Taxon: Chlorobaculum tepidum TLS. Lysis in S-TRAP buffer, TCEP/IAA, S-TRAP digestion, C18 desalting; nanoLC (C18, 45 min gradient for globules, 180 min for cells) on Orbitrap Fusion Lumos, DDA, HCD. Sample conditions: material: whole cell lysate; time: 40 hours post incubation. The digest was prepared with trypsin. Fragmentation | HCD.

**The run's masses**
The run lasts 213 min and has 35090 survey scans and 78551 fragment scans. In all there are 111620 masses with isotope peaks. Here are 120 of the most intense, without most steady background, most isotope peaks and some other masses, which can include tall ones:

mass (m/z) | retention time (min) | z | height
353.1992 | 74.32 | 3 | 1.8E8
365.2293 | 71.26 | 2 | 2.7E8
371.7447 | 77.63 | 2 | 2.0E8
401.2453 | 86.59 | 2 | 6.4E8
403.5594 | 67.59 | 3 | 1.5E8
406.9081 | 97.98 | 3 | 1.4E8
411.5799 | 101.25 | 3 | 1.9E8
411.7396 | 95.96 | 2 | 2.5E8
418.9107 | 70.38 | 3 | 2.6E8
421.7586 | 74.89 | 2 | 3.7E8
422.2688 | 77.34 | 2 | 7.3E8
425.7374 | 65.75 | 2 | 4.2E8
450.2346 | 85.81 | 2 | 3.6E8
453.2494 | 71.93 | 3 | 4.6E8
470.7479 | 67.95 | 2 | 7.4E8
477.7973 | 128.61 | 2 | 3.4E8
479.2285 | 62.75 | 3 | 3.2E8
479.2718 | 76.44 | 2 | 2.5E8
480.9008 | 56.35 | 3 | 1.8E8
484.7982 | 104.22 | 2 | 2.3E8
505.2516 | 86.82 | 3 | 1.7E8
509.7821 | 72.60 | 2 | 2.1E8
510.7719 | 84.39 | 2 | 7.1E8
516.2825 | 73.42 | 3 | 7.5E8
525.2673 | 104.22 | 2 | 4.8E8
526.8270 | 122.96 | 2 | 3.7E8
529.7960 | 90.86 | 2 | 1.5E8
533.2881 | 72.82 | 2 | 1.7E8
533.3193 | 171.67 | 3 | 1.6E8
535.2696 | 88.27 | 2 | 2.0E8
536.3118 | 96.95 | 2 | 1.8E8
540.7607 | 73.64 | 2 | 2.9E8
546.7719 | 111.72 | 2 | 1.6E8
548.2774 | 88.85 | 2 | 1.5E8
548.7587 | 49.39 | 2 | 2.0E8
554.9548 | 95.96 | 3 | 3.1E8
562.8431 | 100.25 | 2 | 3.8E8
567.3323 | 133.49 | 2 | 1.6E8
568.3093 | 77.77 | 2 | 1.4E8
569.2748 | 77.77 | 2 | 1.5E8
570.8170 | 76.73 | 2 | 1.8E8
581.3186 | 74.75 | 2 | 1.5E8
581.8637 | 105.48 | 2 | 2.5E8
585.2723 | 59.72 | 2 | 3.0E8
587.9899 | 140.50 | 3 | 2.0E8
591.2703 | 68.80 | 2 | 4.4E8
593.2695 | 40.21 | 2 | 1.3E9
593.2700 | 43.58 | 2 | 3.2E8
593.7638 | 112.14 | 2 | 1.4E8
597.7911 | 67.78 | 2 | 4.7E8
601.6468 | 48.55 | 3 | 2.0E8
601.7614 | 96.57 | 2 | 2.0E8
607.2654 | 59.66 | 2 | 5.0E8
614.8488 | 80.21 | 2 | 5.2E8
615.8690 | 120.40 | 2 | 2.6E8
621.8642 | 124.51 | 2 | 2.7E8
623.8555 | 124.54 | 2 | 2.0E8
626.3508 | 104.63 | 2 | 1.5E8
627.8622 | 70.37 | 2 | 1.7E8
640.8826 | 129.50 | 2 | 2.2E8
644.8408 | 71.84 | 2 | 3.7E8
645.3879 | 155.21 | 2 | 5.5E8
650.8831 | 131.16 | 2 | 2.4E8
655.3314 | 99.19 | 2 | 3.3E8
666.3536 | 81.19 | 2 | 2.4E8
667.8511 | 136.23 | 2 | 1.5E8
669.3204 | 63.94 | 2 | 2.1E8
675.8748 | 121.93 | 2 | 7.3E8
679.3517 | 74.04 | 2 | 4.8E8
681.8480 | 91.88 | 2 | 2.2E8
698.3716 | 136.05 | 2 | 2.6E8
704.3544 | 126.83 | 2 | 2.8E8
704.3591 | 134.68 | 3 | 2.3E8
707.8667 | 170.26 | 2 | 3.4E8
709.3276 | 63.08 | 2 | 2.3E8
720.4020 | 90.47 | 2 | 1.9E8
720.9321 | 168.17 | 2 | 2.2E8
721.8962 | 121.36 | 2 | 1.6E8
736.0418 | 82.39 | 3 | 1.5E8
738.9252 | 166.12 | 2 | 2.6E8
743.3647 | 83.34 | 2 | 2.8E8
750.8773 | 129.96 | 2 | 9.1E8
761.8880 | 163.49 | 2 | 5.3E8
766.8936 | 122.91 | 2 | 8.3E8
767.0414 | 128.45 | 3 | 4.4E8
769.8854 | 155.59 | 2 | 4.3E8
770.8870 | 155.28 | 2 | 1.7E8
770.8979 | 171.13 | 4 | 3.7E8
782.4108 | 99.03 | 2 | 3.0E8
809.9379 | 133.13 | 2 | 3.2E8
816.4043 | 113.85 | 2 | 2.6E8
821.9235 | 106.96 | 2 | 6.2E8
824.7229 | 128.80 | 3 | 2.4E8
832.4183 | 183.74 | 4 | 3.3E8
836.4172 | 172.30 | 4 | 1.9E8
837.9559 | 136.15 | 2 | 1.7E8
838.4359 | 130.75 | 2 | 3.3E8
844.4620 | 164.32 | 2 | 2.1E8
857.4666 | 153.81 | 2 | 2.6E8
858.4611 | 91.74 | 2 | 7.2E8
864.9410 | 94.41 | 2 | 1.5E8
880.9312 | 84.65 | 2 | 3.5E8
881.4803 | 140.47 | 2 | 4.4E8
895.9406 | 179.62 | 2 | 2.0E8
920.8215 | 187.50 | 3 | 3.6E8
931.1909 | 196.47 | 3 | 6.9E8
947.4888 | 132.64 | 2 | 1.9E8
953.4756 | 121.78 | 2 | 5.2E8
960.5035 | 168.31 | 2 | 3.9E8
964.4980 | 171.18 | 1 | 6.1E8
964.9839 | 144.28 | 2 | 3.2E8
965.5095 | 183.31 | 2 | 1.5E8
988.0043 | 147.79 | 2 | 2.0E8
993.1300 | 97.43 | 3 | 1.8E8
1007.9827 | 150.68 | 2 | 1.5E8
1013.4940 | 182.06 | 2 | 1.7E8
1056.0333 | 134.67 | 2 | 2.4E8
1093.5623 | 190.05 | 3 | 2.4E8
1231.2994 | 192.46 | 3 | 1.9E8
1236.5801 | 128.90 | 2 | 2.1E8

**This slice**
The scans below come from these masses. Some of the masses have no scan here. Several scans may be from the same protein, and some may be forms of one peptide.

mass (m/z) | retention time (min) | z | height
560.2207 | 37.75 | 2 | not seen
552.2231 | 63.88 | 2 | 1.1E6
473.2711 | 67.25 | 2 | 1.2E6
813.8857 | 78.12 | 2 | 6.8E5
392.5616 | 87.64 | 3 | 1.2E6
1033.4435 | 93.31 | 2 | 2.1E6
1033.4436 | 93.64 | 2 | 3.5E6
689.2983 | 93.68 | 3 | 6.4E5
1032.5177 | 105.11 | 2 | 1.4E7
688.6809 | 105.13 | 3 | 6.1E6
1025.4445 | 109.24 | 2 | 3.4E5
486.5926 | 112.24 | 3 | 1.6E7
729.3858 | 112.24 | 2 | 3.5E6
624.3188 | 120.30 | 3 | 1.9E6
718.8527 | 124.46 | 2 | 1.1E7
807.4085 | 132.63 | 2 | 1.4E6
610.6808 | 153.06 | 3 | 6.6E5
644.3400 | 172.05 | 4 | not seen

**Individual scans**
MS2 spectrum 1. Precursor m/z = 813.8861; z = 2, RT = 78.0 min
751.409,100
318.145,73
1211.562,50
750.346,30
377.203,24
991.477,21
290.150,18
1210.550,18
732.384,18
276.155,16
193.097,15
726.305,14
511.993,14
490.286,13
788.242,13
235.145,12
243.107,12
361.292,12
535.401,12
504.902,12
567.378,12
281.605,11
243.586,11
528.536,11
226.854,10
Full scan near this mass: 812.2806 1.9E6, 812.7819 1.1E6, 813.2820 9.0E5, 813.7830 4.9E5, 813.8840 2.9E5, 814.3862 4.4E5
Fragment ions:
- y2 +EK, 276.16
- y3 +T, 377.20
- y4 +L, 490.29
- y7 +GGQ, 732.38
- y11, 1210.55
- b3 +PGY, 318.15
- a3, 290.15
- internal-GGQ, 243.11
Hits:
1) PGYVGYEEGGQLTEK 0.90
Protein: ATP-dependent Clp protease, ATP-binding subunit ClpC (clpC, Q8KFX9)

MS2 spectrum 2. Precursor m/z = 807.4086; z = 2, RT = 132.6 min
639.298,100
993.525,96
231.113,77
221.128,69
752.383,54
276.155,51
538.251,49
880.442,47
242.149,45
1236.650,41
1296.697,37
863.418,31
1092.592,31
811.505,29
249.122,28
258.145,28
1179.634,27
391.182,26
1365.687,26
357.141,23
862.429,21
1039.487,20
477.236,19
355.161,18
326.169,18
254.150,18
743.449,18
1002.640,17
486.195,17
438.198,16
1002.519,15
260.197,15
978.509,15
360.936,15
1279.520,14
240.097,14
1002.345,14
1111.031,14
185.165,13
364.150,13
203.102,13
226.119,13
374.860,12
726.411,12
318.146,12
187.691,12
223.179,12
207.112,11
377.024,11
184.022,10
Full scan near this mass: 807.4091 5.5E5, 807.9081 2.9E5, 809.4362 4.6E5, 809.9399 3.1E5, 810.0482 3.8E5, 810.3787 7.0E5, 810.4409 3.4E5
Fragment ions:
- y2 +EK, 276.16
- y3 +D, 391.18
- y4 +F, 538.25
- y5 +T, 639.30
- y6 +I, 752.38
- y7 +Q, 880.44
- y8 +I, 993.53
- y9 +V, 1092.59
- y10 +S, 1179.63
- y11 +G, 1236.65
- y12 +E, 1365.69
- b2 +FT, 249.12
- b8, 862.43
- y2-H2O, 258.15
- y7-NH3, 863.42
- b2-H2O, 231.11
- a2, 221.13
- internal-IQ, 242.15
- internal-TFD, 364.15
- internal-ITFD, 477.24
Hits:
1) FTEGSVIQITFDEK 0.99
Protein: ATP-dependent Clp protease, ATP-binding subunit ClpC (clpC, Q8KFX9)

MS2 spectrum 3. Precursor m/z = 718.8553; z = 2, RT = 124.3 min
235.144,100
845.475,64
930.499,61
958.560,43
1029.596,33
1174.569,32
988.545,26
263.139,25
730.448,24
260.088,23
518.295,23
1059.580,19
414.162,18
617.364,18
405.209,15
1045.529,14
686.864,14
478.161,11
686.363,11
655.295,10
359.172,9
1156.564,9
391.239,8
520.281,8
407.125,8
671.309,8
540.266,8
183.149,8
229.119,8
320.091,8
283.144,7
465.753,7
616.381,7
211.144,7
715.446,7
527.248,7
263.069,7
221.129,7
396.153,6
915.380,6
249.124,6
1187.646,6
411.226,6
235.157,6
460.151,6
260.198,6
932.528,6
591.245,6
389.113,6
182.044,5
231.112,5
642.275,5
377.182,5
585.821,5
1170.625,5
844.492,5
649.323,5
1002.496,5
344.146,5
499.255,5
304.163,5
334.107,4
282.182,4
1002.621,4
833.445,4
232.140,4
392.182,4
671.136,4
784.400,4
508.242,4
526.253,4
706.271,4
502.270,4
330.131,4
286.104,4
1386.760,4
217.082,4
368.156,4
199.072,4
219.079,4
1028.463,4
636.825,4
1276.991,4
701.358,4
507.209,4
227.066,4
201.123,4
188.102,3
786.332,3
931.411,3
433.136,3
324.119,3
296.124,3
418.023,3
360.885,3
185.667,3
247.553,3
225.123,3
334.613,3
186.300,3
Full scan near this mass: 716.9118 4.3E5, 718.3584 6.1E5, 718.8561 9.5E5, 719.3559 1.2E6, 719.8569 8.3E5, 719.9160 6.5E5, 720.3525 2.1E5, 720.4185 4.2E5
Fragment ions:
- y2 +LK, 260.20
- y3 +M, 391.24
- y4 +E, 520.28
- y5 +E, 649.32
- y7 +LA, 833.45
- y8 +P, 930.50
- y8++, 465.75
- y9 +D, 1045.53
- y10 +E, 1174.57
- b2 +YV, 263.14
- b3 +E, 392.18
- b4 +D, 507.21
- y4-H2O, 502.27
- y10-H2O, 1156.56
- b9-H2O, 1028.46
- a2, 235.14
- internal-PLA, 282.18
- internal-AEE, 330.13
- internal-VED, 344.15
- internal-PLAE, 411.23
- internal-PLAEE, 540.27
- internal-PLAEEM, 671.31
Hits:
1) YVEDPLAEEMLK 0.95
Protein: ATP-dependent Clp protease, ATP-binding subunit ClpC (clpC, Q8KFX9)
Another precursor seems to contribute: SGDM[Oxidation]ALDLVLTER (2+, m/z 718.35): b3 260.09, y2 304.16, y3 405.21, b4 407.13, b5 478.16, y4 518.30, b6 591.25, y5 617.36, b7 706.27, y6 730.45, y7 845.48, y8 958.56, y9 1029.60

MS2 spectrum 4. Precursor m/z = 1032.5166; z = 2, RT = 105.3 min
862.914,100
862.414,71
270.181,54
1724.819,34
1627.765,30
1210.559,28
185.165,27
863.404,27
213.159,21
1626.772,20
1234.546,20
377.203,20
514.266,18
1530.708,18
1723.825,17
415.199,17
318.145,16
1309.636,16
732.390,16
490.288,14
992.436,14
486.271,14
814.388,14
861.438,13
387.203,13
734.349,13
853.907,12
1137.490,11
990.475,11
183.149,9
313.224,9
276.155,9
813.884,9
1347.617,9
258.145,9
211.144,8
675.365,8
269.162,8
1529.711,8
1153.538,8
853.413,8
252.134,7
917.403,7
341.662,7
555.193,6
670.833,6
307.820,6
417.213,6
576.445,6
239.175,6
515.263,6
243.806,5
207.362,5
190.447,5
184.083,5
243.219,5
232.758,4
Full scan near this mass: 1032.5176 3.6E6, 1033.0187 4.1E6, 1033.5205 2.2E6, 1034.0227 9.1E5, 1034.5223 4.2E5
Compared with scan 1, the neutral mass is about 437.26 Da heavier. Shared peaks include that scan's y2, y3, y4, y7 and y11.
Fragment ions:
- y2 +EK, 276.16
- y3 +T, 377.20
- y4 +L, 490.29
- y6 +GQ, 675.37
- y7 +G, 732.39
- y8 +E, 861.44
- y9 +E, 990.48
- y10 +Y, 1153.54
- y11 +G, 1210.56
- y12 +V, 1309.64
- y14 +GY, 1529.71
- y15 +P, 1626.77
- y15++, 813.88
- y16 +P, 1723.83
- y16++, 862.41
- b2 +LV, 213.16
- b3 +G, 270.18
- y2-H2O, 258.15
- y16-H2O++, 853.41
- y16-NH3++, 853.91
- a2, 185.17
- internal-PPG, 252.13
- internal-PGY, 318.15
- internal-PPGY, 415.20
- internal-PGYV, 417.21
- internal-PPGYV, 514.27
- y15++ M+1, 814.39
- y16++ M+1, 862.91
- y15 M+1, 1627.77
- y16 M+1, 1724.82
Hits:
1) LVGAPPGYVGYEEGGQLTEK 0.99
Protein: ATP-dependent Clp protease, ATP-binding subunit ClpC (clpC, Q8KFX9)

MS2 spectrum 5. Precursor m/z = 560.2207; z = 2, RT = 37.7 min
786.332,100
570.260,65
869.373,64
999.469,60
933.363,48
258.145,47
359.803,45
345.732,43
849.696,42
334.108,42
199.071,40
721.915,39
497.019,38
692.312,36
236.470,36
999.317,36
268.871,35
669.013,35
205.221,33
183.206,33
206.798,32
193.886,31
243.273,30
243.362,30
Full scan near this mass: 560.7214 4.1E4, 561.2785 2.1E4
Fragment ions:
- y4, 570.26
- y6 +SE, 786.33
- y7 +M[Oxidation], 933.36
- b3 +ADM[Oxidation], 334.11
- y2-H2O, 258.15
- y7-CH4SO, 869.37
Hits:
1) ADM[Oxidation]SEYMEK 0.90
Protein: ATP-dependent Clp protease, ATP-binding subunit ClpC (clpC, Q8KFX9)

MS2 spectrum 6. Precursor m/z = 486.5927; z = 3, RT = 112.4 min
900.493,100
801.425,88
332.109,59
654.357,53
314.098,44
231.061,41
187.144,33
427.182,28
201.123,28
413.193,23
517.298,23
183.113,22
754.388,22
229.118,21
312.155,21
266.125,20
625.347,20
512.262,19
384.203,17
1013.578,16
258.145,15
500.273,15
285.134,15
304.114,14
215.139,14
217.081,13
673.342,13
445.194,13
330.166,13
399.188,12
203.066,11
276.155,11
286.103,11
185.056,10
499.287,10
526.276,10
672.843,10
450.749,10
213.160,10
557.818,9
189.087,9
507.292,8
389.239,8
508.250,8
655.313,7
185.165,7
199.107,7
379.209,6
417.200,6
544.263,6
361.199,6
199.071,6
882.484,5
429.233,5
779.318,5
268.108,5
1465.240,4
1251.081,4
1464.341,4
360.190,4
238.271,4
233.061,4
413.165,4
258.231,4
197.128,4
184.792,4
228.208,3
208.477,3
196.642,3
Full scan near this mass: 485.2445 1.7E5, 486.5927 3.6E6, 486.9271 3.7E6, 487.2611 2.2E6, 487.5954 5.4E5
Fragment ions:
- y2 +EK, 276.16
- y3 +L, 389.24
- y4 +Q, 517.30
- y5 +H, 654.36
- y6 +F, 801.43
- y7 +V, 900.49
- y7++, 450.75
- y8 +I, 1013.58
- y8++, 507.29
- y9++ +T, 557.82
- y11++ +DD, 672.84
- b2 +ID, 229.12
- b4 +DT, 445.19
- y2-H2O, 258.15
- y4-H2O, 499.29
- y4-NH3, 500.27
- y7-H2O, 882.48
- b4-H2O, 427.18
- a2, 201.12
- a4, 417.20
- internal-IV-CO, 185.17
- internal-TI-CO, 187.14
- internal-DT-CO, 189.09
- internal-TI-H2O, 197.13
- internal-DT-H2O, 199.07
- internal-DD-CO, 203.07
- internal-IV, 213.16
- internal-TI, 215.14
- internal-DT, 217.08
- internal-DD, 231.06
- internal-HQ, 266.13
- internal-FH, 285.13
- internal-DTI-H2O, 312.16
- internal-DDT-H2O, 314.10
- internal-DTI, 330.17
- internal-DDT, 332.11
- internal-HQL, 379.21
- internal-VFH, 384.20
- internal-FHQ, 413.19
- internal-DTIV, 429.23
- internal-HQLE, 508.25
- internal-VFHQ, 512.26
- internal-FHQL, 526.28
- y11++ M+1, 673.34
Hits:
1) IDDTIVFHQLEK 0.99
Protein: ATP-dependent Clp protease, ATP-binding subunit ClpC (clpC, Q8KFX9)

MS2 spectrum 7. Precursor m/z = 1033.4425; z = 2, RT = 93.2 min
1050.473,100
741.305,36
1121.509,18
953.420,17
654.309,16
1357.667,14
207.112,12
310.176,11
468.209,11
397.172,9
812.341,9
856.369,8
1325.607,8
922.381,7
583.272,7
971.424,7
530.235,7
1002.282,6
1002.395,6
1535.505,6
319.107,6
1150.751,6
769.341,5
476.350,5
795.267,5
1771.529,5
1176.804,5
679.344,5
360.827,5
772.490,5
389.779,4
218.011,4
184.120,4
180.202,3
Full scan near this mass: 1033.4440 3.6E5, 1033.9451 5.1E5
Fragment ions:
- y2 +YK, 310.18
- y5 +TGD, 583.27
- y6 +A, 654.31
- y7 +D, 769.34
- y8 +S, 856.37
- y9 +P, 953.42
- y10 +P, 1050.47
- y11 +A, 1121.51
- y13 +GF, 1325.61
- a2, 207.11
- internal-GGGM[Oxidation], 319.11
- internal-PPSD, 397.17
- internal-PPSDA, 468.21
Hits:
1) SFSTGGGM[Oxidation]GFAPPSDATGDYK 0.90
Protein: ATP-dependent Clp protease, ATP-binding subunit ClpC (clpC, Q8KFX9)

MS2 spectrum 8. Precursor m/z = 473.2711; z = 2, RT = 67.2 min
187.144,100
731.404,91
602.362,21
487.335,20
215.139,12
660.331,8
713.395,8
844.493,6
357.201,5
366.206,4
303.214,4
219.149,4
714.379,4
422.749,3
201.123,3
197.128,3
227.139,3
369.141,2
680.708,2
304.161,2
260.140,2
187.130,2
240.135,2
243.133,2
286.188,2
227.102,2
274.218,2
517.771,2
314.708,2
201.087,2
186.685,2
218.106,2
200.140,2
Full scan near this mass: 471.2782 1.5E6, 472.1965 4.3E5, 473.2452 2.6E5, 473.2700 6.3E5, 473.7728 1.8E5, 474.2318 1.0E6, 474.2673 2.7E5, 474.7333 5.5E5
Fragment ions:
- y2 +KR, 303.21
- y4 +AL, 487.34
- y5 +D, 602.36
- y6 +E, 731.40
- y6++, 366.21
- y7 +I, 844.49
- y7++, 422.75
- b2 +TI, 215.14
- y2-NH3, 286.19
- y6-H2O, 713.40
- y6-NH3, 714.38
- y6-H2O++, 357.20
- b2-H2O, 197.13
- a2, 187.14
- internal-IE, 243.13
Hits:
1) TIEDALKR 0.99
Protein: ATP-dependent Clp protease, ATP-binding subunit ClpC (clpC, Q8KFX9)

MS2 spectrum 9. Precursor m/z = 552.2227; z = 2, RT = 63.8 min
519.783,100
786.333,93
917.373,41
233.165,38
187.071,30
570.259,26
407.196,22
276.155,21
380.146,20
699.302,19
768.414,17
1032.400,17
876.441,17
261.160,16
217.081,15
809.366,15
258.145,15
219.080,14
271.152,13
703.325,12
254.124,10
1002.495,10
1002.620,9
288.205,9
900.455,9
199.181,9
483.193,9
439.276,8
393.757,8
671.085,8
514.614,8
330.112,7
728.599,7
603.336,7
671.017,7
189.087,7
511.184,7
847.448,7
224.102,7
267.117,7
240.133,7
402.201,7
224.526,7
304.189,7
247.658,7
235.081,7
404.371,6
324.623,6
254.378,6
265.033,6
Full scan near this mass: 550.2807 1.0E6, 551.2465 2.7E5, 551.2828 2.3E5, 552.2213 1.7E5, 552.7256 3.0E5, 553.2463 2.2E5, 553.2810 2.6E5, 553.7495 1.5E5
Compared with scan 5, the neutral mass is about 16.00 Da lighter. The peaks in common include scan 5's y4 and y6. Moved by the same mass: scan 5's y7 to 917.37.
Fragment ions:
- y2 +EK, 276.16
- y3 +M, 407.20
- y4 +Y, 570.26
- y5 +E, 699.30
- y6 +S, 786.33
- y7 +M, 917.37
- y8 +D, 1032.40
- b2 +AD, 187.07
- y2-H2O, 258.15
- internal-SEY, 380.15
- internal-MSEY, 511.18
Hits:
1) ADMSEYMEK 0.99
Protein: ATP-dependent Clp protease, ATP-binding subunit ClpC (clpC, Q8KFX9)

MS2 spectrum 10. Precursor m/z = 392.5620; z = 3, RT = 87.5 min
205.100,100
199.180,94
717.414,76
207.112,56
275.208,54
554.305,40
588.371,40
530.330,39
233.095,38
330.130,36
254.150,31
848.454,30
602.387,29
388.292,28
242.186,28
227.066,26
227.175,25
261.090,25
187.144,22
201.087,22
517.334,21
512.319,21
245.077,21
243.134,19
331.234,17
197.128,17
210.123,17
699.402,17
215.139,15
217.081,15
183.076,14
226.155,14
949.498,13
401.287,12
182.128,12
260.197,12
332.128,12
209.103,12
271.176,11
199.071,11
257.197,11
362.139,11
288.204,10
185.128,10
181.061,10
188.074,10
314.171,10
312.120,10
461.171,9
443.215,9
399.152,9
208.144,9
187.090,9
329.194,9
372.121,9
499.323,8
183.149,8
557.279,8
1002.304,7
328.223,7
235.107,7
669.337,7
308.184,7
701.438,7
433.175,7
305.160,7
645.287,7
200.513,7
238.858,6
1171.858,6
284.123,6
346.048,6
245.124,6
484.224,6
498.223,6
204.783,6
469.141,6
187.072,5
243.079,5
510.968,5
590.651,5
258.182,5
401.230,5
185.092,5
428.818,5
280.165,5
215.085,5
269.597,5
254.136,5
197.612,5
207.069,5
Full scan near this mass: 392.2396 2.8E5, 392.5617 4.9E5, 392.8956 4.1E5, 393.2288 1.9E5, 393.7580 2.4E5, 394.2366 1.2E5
Fragment ions:
- y2 +KK, 275.21
- y3 +L, 388.29
- y4 +E, 517.33
- y5 +A, 588.37
- y6 +E, 717.41
- y7 +M, 848.45
- y8 +T, 949.50
- b2 +LL, 227.18
- b3 +T, 328.22
- y2-H2O, 257.20
- y2-NH3, 258.18
- y4-H2O, 499.32
- y6-H2O, 699.40
- a2, 199.18
- internal-EAE-H2O, 312.12
- internal-AEL, 314.17
- internal-EAE, 330.13
- internal-MEA, 332.13
- internal-TME, 362.14
- internal-TMEA, 433.18
- internal-EAEL, 443.22
- internal-MEAE, 461.17
Hits:
1) LLTMEAELKK 0.99
Protein: ATP-dependent Clp protease, ATP-binding subunit ClpC (clpC, Q8KFX9)

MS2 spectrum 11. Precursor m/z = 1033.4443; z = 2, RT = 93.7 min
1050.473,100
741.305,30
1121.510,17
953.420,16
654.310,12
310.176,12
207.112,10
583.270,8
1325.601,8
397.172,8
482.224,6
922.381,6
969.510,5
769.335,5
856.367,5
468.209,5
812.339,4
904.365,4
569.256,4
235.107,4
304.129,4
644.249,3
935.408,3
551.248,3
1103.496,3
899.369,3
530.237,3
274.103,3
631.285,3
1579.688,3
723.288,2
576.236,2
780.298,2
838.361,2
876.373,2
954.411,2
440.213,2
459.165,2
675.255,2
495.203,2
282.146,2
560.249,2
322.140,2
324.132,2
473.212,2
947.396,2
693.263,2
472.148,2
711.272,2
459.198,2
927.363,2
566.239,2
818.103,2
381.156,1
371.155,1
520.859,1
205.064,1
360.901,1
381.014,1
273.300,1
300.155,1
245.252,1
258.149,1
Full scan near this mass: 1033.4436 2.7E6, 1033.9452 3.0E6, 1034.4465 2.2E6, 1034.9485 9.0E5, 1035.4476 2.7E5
Same precursor as scan 7. Recurring here: scan 7's y5, y6, y7, y8, y9, y10, y11 and y13.
Fragment ions:
- y2 +YK, 310.18
- y4 +GD, 482.22
- y5 +T, 583.27
- y6 +A, 654.31
- y7 +D, 769.34
- y8 +S, 856.37
- y9 +P, 953.42
- y10 +P, 1050.47
- y11 +A, 1121.51
- y13 +GF, 1325.60
- b2 +SF, 235.11
- b3 +S, 322.14
- y8-H2O, 838.36
- y9-H2O, 935.41
- y11-H2O, 1103.50
- b3-H2O, 304.13
- b7-H2O, 576.24
- b9-H2O, 780.30
- b10-H2O, 927.36
- a2, 207.11
- internal-GM[Oxidation], 205.06
- internal-SDA, 274.10
- internal-PPS, 282.15
- internal-PSDA, 371.16
- internal-PPSD, 397.17
- internal-PPSDA, 468.21
- internal-PPSDAT, 569.26
Hits:
1) SFSTGGGM[Oxidation]GFAPPSDATGDYK 0.99
Protein: ATP-dependent Clp protease, ATP-binding subunit ClpC (clpC, Q8KFX9)

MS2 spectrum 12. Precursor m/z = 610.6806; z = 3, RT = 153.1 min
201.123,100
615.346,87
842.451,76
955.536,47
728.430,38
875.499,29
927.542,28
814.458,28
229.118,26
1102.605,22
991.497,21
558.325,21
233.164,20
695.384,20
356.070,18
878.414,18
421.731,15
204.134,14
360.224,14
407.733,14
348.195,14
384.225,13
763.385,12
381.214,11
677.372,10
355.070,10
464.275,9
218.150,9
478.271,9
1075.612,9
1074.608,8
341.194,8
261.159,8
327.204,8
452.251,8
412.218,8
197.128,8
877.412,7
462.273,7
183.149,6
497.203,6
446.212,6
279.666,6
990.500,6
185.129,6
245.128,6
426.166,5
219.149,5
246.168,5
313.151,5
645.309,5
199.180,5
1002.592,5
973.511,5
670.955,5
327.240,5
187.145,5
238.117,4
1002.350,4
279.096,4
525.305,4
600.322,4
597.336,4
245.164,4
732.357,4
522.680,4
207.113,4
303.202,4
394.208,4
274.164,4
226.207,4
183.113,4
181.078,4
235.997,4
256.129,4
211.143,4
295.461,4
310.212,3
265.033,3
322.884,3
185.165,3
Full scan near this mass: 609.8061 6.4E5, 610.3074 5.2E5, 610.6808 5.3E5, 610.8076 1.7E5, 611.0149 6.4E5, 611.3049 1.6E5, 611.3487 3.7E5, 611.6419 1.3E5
Fragment ions:
- y2 +GK, 204.13
- y3 +V, 303.20
- y4 +G, 360.22
- y6 +PT, 558.33
- y6++, 279.67
- y7 +G, 615.35
- y8 +L, 728.43
- y9 +F, 875.50
- b3 +PSR, 341.19
- b7, 695.38
- b7++, 348.20
- b8 +F, 842.45
- b8++, 421.73
- b9 +I, 955.54
- b9++, 478.27
- b10 +F, 1102.61
- y7-H2O, 597.34
- b7-H2O, 677.37
- a8, 814.46
- a9, 927.54
- a10, 1074.61
- internal-PI-CO, 183.15
- internal-PI, 211.14
- internal-FI-CO, 233.16
- internal-GPT-H2O, 238.12
- internal-GPT, 256.13
- internal-FI, 261.16
- internal-GPTG, 313.15
- internal-PTGVG, 412.22
- a10 M+1, 1075.61
Hits:
1) PSRPIGSFIFLGPTGVGK 0.99
Protein: ATP-dependent Clp protease, ATP-binding subunit ClpC (clpC, Q8KFX9)

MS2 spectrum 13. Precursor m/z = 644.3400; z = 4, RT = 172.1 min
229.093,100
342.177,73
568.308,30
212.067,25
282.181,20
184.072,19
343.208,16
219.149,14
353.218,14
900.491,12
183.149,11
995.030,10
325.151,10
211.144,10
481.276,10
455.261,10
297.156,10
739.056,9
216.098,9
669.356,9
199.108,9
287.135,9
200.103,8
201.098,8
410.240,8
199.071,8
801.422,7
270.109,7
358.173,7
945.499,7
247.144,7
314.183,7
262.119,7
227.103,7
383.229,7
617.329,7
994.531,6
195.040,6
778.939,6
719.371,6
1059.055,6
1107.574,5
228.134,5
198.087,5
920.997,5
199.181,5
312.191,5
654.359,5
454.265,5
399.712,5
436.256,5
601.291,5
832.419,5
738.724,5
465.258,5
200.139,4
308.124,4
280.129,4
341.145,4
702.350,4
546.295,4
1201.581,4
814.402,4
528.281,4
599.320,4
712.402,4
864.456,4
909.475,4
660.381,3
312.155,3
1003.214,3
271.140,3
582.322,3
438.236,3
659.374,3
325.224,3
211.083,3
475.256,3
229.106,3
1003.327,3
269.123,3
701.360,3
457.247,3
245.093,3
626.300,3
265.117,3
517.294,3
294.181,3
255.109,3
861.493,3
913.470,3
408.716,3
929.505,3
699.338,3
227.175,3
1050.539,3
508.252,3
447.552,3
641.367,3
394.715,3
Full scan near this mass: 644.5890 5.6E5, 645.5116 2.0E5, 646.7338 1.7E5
Relative to scan 6, this peptide measures about 1116.57 Da heavier. Recurring here: scan 6's y4, y5, y6 and y7.
Fragment ions:
- y4, 517.29
- y5 +H, 654.36
- y6 +F, 801.42
- y7 +V, 900.49
- y14++, 864.46
- y15++ +L, 921.00
- y16++ +F, 994.53
- y17++ +E, 1059.06
- y18++ +P, 1107.57
- y18+++, 738.72
- b2 +VF, 247.14
- y17-NH3++, 1050.54
- a2, 219.15
- y18+++ M+1, 739.06
- y16++ M+1, 995.03
Hits:
1) VFNPEFLNRIDDTIVFHQLEK 0.90
Protein: ATP-dependent Clp protease, ATP-binding subunit ClpC (clpC, Q8KFX9)

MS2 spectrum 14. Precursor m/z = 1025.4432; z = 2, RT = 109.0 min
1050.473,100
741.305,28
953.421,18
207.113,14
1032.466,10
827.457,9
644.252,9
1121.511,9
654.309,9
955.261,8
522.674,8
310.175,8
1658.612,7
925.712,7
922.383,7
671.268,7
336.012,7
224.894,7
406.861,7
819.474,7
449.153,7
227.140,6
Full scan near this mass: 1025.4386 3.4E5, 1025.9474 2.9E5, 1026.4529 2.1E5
Against scan 7, the neutral mass is about 16.00 Da lighter. Shared peaks include scan 7's y2, y6, y9, y10 and y11.
Fragment ions:
- y2 +YK, 310.18
- y6, 654.31
- y9 +PSD, 953.42
- y10 +P, 1050.47
- y11 +A, 1121.51
- y10-H2O, 1032.47
- a2, 207.11
Hits:
1) SFSTGGGMGFAPPSDATGDYK 0.90
Protein: ATP-dependent Clp protease, ATP-binding subunit ClpC (clpC, Q8KFX9)

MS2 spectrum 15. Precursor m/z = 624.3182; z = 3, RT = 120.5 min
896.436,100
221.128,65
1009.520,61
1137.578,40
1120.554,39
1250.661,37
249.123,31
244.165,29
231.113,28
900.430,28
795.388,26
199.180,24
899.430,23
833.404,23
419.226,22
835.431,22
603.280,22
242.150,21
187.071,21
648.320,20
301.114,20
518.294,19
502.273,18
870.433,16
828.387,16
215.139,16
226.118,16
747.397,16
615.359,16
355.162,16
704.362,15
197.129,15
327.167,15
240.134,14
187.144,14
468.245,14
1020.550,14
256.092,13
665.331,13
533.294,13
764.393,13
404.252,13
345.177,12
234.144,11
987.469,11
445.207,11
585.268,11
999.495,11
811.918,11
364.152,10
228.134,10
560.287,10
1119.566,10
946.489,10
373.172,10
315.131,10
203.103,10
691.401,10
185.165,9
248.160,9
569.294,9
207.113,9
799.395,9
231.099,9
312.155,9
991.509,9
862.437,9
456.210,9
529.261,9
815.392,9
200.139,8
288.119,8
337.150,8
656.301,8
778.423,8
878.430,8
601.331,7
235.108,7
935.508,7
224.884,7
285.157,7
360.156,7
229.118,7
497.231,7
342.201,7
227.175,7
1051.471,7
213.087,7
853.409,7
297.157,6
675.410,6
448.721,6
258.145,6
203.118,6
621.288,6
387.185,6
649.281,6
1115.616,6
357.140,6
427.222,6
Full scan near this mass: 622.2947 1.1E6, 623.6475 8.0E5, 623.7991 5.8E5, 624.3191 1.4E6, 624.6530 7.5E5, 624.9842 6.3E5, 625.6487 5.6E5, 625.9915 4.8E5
Relative to scan 2, this peptide measures about 257.13 Da heavier. Shared peaks include scan 2's b2 and b8. Moved by the same mass: that scan's y2 to 533.29 (y4 here), y3 to 648.32 (y5 here), y4 to 795.39 (y6 here), y5 to 896.44 (y7 here), y6 to 1009.52 (y8 here).
Fragment ions:
- y3 +KEK, 404.25
- y4 +E, 533.29
- y5 +D, 648.32
- y6 +F, 795.39
- y7 +T, 896.44
- y7++, 448.72
- y8 +I, 1009.52
- y9 +Q, 1137.58
- y9++, 569.29
- y10 +I, 1250.66
- y13++ +GSV, 747.40
- y14++ +E, 811.92
- b2 +FT, 249.12
- b6, 621.29
- b8 +IQ, 862.44
- y2-H2O, 258.15
- y7-H2O, 878.43
- y8-H2O, 991.51
- y9-H2O, 1119.57
- y9-NH3, 1120.55
- y9-H2O++, 560.29
- b2-H2O, 231.11
- b3-H2O, 360.16
- b6-H2O, 603.28
- a2, 221.13
- internal-EG, 187.07
- internal-TE-CO, 203.10
- internal-TE-H2O, 213.09
- internal-TE, 231.10
- internal-IQ, 242.15
- internal-TEG, 288.12
- internal-DEK-H2O, 355.16
- internal-TFD, 364.15
- internal-DEK, 373.17
- internal-EKE, 387.19
Hits:
1) FTEGSVIQITFDEKEK 0.99
Protein: ATP-dependent Clp protease, ATP-binding subunit ClpC (clpC, Q8KFX9)
Another precursor seems to contribute: LTDAQVGNAVAYM[Oxidation]VGQSK (3+, m/z 623.31): b2 215.14, y2 234.14, y4 419.23, y5 518.29, b5 529.26, y6 665.33, b8 799.40, y7 828.39, b9 870.43, y8 899.43

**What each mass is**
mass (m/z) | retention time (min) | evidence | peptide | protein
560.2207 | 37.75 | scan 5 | ADM[Oxidation]SEYMEK | clpC
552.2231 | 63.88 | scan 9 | ADMSEYMEK | clpC
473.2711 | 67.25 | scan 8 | TIEDALKR | clpC
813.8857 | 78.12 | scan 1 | PGYVGYEEGGQLTEK | clpC
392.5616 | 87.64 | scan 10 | LLTMEAELKK | clpC
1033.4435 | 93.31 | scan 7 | SFSTGGGM[Oxidation]GFAPPSDATGDYK | clpC
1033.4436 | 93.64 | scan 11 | SFSTGGGM[Oxidation]GFAPPSDATGDYK | clpC
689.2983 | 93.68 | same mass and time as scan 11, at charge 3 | SFSTGGGM[Oxidation]GFAPPSDATGDYK | clpC
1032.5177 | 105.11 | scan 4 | LVGAPPGYVGYEEGGQLTEK | clpC
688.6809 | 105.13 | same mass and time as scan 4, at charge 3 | LVGAPPGYVGYEEGGQLTEK | clpC
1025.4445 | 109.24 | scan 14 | SFSTGGGMGFAPPSDATGDYK | clpC
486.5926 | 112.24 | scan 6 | IDDTIVFHQLEK | clpC
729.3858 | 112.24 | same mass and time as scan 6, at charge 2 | IDDTIVFHQLEK | clpC
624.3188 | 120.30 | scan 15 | FTEGSVIQITFDEKEK | clpC
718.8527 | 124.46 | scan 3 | YVEDPLAEEMLK | clpC
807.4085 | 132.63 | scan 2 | FTEGSVIQITFDEK | clpC
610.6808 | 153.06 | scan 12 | PSRPIGSFIFLGPTGVGK | clpC
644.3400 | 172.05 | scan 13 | VFNPEFLNRIDDTIVFHQLEK | clpC

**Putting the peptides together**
- Scans 1, 2, 3, 4, 5, 6, 7, 8, 9, 10, 11, 12, 13, 14 and 15: 12 peptides of ATP-dependent Clp protease, ATP-binding subunit ClpC (clpC, Q8KFX9). These scans cover residues 521-530, 556-573, 594-602, 608-627, 689-709, 714-742, 798-809 and 812-827 of its 854 residues.